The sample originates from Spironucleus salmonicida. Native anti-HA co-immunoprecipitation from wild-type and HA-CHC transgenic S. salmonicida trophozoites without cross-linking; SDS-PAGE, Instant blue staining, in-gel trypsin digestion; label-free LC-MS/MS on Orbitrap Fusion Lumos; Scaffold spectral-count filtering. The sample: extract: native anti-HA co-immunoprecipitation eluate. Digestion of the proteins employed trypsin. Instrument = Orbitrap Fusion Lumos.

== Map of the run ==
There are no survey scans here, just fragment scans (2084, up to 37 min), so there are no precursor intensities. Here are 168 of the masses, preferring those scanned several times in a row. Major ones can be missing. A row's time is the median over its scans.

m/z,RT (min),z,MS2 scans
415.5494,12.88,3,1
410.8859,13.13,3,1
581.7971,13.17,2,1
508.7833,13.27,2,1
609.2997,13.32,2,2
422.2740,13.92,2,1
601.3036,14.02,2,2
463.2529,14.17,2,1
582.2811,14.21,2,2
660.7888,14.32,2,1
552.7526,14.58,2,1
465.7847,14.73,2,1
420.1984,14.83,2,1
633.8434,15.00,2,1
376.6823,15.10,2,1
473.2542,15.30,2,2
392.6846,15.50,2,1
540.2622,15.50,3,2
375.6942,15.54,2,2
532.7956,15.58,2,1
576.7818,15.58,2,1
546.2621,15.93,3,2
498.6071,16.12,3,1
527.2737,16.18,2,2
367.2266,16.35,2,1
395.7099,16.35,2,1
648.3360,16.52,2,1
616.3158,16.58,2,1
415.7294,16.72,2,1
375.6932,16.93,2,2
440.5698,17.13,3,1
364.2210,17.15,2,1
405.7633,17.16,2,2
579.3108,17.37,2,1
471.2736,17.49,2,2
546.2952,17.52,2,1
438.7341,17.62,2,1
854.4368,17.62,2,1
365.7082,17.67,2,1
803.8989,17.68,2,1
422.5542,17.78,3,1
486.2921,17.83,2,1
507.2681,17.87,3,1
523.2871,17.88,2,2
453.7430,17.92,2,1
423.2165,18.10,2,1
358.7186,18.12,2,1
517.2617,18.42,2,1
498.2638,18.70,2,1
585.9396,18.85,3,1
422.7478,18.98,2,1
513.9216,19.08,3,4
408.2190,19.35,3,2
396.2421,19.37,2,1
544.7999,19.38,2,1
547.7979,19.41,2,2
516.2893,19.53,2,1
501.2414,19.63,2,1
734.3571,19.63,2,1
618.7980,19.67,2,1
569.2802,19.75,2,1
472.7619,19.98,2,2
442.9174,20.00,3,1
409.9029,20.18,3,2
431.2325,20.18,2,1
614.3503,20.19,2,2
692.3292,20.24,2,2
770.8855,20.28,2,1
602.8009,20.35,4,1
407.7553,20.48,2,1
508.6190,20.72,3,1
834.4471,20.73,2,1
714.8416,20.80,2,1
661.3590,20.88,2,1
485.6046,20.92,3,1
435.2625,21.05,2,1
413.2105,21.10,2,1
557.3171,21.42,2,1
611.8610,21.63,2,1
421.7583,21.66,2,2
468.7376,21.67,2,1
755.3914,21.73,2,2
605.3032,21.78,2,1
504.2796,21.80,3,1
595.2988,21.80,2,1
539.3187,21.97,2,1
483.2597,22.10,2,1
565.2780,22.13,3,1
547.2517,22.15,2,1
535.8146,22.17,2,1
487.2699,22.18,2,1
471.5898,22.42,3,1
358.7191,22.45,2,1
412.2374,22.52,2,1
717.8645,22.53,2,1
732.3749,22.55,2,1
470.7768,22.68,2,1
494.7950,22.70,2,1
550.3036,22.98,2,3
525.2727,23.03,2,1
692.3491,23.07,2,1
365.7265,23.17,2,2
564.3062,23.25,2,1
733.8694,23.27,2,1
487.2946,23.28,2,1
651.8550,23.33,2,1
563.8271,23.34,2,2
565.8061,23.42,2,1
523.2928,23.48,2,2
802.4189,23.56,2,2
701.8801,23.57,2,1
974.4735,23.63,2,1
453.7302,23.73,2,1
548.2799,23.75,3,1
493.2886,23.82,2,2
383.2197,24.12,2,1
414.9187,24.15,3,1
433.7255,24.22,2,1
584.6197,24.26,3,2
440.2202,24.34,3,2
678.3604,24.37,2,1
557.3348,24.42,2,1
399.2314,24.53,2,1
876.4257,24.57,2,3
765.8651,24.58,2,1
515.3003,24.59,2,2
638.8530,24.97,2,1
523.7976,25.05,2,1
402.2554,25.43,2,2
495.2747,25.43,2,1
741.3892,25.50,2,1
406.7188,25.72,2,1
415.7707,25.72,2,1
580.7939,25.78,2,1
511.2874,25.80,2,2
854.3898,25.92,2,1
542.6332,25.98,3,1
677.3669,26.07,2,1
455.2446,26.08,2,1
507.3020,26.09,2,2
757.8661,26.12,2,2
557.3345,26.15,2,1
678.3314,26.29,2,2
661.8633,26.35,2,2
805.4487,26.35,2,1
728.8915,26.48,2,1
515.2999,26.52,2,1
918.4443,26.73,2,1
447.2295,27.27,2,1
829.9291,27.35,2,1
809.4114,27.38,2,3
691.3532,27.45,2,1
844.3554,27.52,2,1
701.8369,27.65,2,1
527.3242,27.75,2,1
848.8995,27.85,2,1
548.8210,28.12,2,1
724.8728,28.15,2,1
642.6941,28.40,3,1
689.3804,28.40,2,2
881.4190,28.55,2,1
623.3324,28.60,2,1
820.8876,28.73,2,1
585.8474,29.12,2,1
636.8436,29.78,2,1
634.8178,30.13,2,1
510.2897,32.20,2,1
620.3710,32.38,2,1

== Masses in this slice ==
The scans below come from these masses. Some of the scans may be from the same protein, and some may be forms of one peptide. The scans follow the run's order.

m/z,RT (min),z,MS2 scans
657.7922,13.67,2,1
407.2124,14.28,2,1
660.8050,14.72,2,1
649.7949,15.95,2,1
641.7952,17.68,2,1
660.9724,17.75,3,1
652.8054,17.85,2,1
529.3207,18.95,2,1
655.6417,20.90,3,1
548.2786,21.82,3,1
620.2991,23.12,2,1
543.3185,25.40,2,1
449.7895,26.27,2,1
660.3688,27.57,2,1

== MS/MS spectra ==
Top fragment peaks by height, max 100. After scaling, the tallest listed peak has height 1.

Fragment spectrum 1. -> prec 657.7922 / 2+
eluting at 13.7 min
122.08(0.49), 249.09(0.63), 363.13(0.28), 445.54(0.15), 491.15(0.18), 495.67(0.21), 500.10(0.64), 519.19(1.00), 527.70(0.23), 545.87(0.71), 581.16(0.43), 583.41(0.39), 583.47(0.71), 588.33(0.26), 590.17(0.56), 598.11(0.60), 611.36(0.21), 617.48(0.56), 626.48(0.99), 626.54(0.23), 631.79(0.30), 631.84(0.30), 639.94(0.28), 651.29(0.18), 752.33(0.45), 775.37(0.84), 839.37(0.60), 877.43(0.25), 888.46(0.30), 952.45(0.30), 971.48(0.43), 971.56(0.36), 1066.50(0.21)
Peak labels:
- b2, 249.09
- b3, 363.13
- y5, 651.29
- y6, 752.33
- y7-64, 775.37
- y7, 839.37
- y8-64, 888.46
- y8, 952.45
- y9, 1066.50
Sequence: M[Oxidation]TNLSTQNM[Oxidation]SR
Confidence in the match: 0.99

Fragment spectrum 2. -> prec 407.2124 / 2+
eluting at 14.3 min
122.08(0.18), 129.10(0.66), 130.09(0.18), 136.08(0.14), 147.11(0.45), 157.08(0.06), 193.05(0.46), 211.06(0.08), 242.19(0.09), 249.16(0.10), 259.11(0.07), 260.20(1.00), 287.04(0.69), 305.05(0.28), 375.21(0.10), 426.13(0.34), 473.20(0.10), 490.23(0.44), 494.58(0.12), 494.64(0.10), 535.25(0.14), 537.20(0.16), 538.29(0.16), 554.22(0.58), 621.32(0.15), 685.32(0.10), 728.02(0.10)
Peak labels: no assignments
Sequence: no confident match

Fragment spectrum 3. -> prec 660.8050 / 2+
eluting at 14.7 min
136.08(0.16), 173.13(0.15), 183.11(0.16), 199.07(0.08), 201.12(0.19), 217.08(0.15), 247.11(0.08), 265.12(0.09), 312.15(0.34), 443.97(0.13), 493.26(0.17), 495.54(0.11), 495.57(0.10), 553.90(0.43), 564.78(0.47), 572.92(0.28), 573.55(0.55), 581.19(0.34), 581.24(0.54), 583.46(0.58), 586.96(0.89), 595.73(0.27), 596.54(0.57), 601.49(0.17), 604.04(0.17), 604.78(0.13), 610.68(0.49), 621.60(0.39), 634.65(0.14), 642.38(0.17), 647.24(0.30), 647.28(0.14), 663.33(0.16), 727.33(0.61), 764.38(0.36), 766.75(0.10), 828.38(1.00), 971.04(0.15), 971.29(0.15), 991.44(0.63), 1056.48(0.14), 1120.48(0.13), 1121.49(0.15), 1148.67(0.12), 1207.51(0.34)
Peak labels:
- immonium Y, 136.08
- a2, 173.13
- b2-18, 183.11
- b2, 201.12
- b3-18, 312.15
- y5, 493.26
- y7-64, 663.33
- y7, 727.33
- y8-64, 764.38
- y8, 828.38
- y9, 991.44
- y10-64, 1056.48
- y10, 1120.48
- y10 isotope, 1121.49
- y11, 1207.51
Sequence: LSEYTSM[Oxidation]SSTAK
Confidence in the match: 0.99

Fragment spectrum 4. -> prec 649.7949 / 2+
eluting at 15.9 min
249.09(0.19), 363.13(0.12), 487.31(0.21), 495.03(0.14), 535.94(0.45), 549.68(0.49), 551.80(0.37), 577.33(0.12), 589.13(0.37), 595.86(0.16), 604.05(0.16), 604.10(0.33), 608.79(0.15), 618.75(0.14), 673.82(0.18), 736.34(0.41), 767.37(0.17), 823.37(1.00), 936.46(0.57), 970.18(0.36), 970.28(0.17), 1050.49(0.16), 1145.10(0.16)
Compared with scan 1, the neutral mass is about 15.99 Da lighter. Shared peaks include scan 1's b2 and b3. Moved by the same mass: scan 1's y6 to 736.34, y7 to 823.37, y8 to 936.46, y9 to 1050.49.
Peak labels:
- b2, 249.09
- b3, 363.13
- y6, 736.34
- y7, 823.37
- y8, 936.46
- y9, 1050.49
Sequence: M[Oxidation]TNLSTQNMSR
Confidence in the match: 0.90

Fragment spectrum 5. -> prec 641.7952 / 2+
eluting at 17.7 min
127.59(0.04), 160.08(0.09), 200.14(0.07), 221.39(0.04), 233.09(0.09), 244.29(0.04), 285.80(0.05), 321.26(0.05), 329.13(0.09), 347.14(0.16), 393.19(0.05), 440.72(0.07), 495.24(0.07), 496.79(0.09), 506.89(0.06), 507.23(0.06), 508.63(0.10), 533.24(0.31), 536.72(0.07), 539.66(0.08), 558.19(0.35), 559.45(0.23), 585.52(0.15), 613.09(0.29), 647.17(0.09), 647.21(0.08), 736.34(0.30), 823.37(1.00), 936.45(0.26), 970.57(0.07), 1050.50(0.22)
Compared with scan 4, the neutral mass is about 16.00 Da lighter. Shared peaks include that scan's y6, y7, y8 and y9. Shifted by that mass: scan 4's b2 to 233.09, b3 to 347.14.
Peak labels:
- b2, 233.09
- b3-18, 329.13
- b3, 347.14
- y3, 393.19
- y4, 507.23
- y6, 736.34
- y7, 823.37
- y8, 936.45
- y9, 1050.50
Sequence: MTNLSTQNMSR
Confidence in the match: 0.99

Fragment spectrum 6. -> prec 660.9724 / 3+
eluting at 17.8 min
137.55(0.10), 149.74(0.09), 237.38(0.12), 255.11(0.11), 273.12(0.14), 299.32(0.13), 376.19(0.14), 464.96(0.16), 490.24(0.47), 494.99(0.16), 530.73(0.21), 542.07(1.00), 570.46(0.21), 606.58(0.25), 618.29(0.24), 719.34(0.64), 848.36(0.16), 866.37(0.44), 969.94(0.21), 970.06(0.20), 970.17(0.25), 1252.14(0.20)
Peak labels:
- b3-18, 255.11
- b3, 273.12
- y3, 376.19
- y4, 490.24
- y5, 618.29
- y6, 719.34
- y7-18, 848.36
- y7, 866.37
Sequence: ASNAGGVATSGLEM[Oxidation]TQNSNR
Confidence in the match: 0.90

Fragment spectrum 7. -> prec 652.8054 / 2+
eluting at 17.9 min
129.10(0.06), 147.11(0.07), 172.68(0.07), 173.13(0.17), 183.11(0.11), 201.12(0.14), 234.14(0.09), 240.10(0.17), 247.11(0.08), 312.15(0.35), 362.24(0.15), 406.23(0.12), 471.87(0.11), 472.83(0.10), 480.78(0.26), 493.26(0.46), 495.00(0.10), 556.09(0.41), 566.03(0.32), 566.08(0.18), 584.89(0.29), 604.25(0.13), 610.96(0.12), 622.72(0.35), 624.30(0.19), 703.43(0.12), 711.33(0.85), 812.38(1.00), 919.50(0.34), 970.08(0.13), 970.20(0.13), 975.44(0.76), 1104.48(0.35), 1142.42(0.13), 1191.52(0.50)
Against scan 3, this peptide measures about 16.00 Da lighter. Shared peaks include that scan's b2 and y5. Shifted by that mass: that scan's y7 to 711.33, y8 to 812.38, y9 to 975.44, y10 to 1104.48, y11 to 1191.52.
Peak labels:
- y1-18, 129.10
- y1, 147.11
- a2, 173.13
- b2-18, 183.11
- b2, 201.12
- b3-18, 312.15
- y4, 406.23
- y5, 493.26
- y6, 624.30
- y7, 711.33
- y8, 812.38
- y9, 975.44
- y10, 1104.48
- y11, 1191.52
Sequence: LSEYTSMSSTAK
Confidence in the match: 0.99

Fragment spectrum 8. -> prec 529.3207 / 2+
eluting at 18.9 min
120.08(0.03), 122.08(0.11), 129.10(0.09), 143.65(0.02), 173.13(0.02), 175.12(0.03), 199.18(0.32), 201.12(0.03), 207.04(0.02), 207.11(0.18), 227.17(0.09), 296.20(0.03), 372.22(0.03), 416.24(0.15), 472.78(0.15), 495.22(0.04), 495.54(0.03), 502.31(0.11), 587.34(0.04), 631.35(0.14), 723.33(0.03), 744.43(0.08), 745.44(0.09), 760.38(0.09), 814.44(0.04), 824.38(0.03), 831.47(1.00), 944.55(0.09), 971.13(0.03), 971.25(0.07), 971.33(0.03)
Peak labels:
- internal-IS-28, 173.13
- y1, 175.12
- a2, 199.18
- internal-IS, 201.12
- b2, 227.17
- b3-18, 296.20
- y7^2+, 416.24
- y8^2+, 472.78
- y4, 502.31
- y5, 631.35
- y6, 744.43
- y7-17, 814.44
- y7, 831.47
- y8, 944.55
Sequence: IISLEQAKR
Confidence in the match: 0.99

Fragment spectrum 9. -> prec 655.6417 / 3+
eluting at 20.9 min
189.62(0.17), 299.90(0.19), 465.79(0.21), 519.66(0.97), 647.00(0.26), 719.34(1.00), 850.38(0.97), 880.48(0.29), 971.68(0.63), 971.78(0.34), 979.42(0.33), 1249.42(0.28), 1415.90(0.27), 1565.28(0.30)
Peak labels:
- y6, 719.34
- y7, 850.38
- y8, 979.42
Sequence: ASNAGGVATSGLEMTQNSNR
Confidence in the match: 0.60

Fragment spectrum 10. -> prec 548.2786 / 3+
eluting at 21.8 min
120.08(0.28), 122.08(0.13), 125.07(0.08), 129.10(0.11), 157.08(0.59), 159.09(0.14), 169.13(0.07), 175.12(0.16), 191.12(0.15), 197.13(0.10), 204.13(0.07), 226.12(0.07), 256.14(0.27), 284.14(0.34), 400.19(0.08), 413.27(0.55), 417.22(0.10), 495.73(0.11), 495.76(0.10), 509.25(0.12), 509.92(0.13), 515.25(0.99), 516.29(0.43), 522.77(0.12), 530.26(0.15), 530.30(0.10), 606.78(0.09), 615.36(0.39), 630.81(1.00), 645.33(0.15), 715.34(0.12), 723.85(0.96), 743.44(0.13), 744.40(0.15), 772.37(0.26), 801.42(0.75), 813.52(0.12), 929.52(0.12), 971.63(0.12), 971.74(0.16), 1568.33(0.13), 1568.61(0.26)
Peak labels:
- immonium W, 159.09
- a2, 169.13
- y1, 175.12
- b2, 197.13
- internal-PW-28, 256.14
- internal-PW, 284.14
- y13^3+, 515.25
- y4, 516.29
- y9^2+, 522.77
- y5, 615.36
- y11^2+, 630.81
- y12-17^2+, 715.34
- y12^2+, 723.85
- y6, 744.40
- y13^2+, 772.37
- y7, 801.42
- y8, 929.52
Sequence: VPWTDDKGEVNINR
Confidence in the match: 0.99

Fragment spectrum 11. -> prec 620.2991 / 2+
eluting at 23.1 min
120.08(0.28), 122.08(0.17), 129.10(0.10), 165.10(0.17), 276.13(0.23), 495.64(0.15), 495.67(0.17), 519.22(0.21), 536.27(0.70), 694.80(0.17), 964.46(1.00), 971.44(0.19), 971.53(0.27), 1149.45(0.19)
Peak labels:
- immonium F, 120.08
- y1-18, 129.10
- b2, 276.13
- y4, 536.27
- y8, 964.46
Sequence: FQAEIDPYEK
Confidence in the match: 0.60

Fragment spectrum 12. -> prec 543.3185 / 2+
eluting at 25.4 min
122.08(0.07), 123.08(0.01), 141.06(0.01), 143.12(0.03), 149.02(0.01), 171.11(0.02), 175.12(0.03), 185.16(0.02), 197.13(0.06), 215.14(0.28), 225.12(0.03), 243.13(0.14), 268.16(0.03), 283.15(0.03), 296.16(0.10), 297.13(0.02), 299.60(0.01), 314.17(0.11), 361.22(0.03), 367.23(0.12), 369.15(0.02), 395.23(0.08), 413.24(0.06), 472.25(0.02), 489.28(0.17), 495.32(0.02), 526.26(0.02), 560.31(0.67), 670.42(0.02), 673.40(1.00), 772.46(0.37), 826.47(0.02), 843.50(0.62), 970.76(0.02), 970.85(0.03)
Peak labels:
- internal-AV-28, 143.12
- internal-AV, 171.11
- y1, 175.12
- a2, 215.14
- b2-18, 225.12
- b2, 243.13
- b3-18, 296.16
- b3, 314.17
- y3, 361.22
- b4-18, 395.23
- b4, 413.24
- y4-17, 472.25
- y4, 489.28
- y5, 560.31
- y6, 673.40
- y7, 772.46
- y8-17, 826.47
- y8, 843.50
Sequence: ELAVLAQSVR
Confidence in the match: 0.99

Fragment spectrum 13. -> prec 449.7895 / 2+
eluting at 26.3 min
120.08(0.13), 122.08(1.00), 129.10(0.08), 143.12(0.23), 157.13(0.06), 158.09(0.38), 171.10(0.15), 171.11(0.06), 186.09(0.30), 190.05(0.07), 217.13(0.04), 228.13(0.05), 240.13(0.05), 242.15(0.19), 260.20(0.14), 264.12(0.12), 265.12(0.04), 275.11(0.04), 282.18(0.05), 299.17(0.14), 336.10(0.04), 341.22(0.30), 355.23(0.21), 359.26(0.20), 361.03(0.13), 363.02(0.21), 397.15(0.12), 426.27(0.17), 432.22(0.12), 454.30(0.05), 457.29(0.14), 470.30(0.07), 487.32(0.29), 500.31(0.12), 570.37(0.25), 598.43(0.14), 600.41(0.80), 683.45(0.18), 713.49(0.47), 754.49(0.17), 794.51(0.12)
Peak labels:
- y1-18, 129.10
- a2, 158.09
- b2, 186.09
- y2, 260.20
- b3, 299.17
- internal-IQV, 341.22
- internal-IIQ, 355.23
- y3, 359.26
- internal-IIQV, 454.30
- y4-17, 470.30
- y4, 487.32
- y5, 600.41
- y6, 713.49
Sequence: NAIIQVLK
Confidence in the match: 0.99

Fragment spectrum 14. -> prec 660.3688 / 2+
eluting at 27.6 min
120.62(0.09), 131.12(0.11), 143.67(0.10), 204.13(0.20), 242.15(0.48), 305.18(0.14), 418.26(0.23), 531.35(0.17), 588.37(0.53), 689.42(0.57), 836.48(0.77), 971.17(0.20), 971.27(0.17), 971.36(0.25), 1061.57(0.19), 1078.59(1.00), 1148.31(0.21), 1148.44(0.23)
Peak labels:
- y2, 204.13
- b2, 242.15
- y3, 305.18
- y4, 418.26
- y5, 531.35
- y6, 588.37
- y7, 689.42
- y8, 836.48
- y10-17, 1061.57
- y10, 1078.59
Sequence: IQNQFTGILTGK
Confidence in the match: 0.99

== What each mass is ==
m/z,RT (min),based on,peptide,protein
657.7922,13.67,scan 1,M[Oxidation]TNLSTQNM[Oxidation]SR,Uncharacterized protein (V6LH23)
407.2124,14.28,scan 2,no label,-
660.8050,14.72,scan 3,LSEYTSM[Oxidation]SSTAK,Glutamate dehydrogenase (V6LDJ0)
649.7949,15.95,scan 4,M[Oxidation]TNLSTQNMSR,Uncharacterized protein (V6LH23)
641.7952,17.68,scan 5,MTNLSTQNMSR,Uncharacterized protein (V6LH23)
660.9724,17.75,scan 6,ASNAGGVATSGLEM[Oxidation]TQNSNR,Glutamate dehydrogenase (V6LDJ0)
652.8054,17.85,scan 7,LSEYTSMSSTAK,Glutamate dehydrogenase (V6LDJ0)
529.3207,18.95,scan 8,IISLEQAKR,Uncharacterized protein (V6LH23)
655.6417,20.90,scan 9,ASNAGGVATSGLEMTQNSNR (uncertain),"Glutamate dehydrogenase (V6LDJ0), if the peptide is right"
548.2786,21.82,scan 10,VPWTDDKGEVNINR,Glutamate dehydrogenase (V6LDJ0)
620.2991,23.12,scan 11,FQAEIDPYEK (uncertain),"Uncharacterized protein (V6LH23), if the peptide is right"
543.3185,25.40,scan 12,ELAVLAQSVR,Uncharacterized protein (V6LM55)
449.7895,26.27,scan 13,NAIIQVLK,Uncharacterized protein (V6LM55)
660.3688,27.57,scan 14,IQNQFTGILTGK,Glutamate dehydrogenase (V6LDJ0)

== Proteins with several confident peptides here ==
- Scans 1, 4, 5 and 8: 2 peptides of Uncharacterized protein (SS50377_16650, V6LH23). These scans cover residues 225-233 and 318-328 of its 401 residues. Scan 11 may belong here too.
- Scans 3, 6, 7, 10 and 14: 4 peptides of Glutamate dehydrogenase (SS50377_18177, V6LDJ0). These scans cover residues 62-75, 183-194, 290-301 and 372-391 of its 449 residues. Scan 9 may belong here too.
- Scans 12 and 13: 2 peptides of Uncharacterized protein (SS50377_14875, V6LM55). These scans cover residues 148-155 and 195-204 of its 344 residues.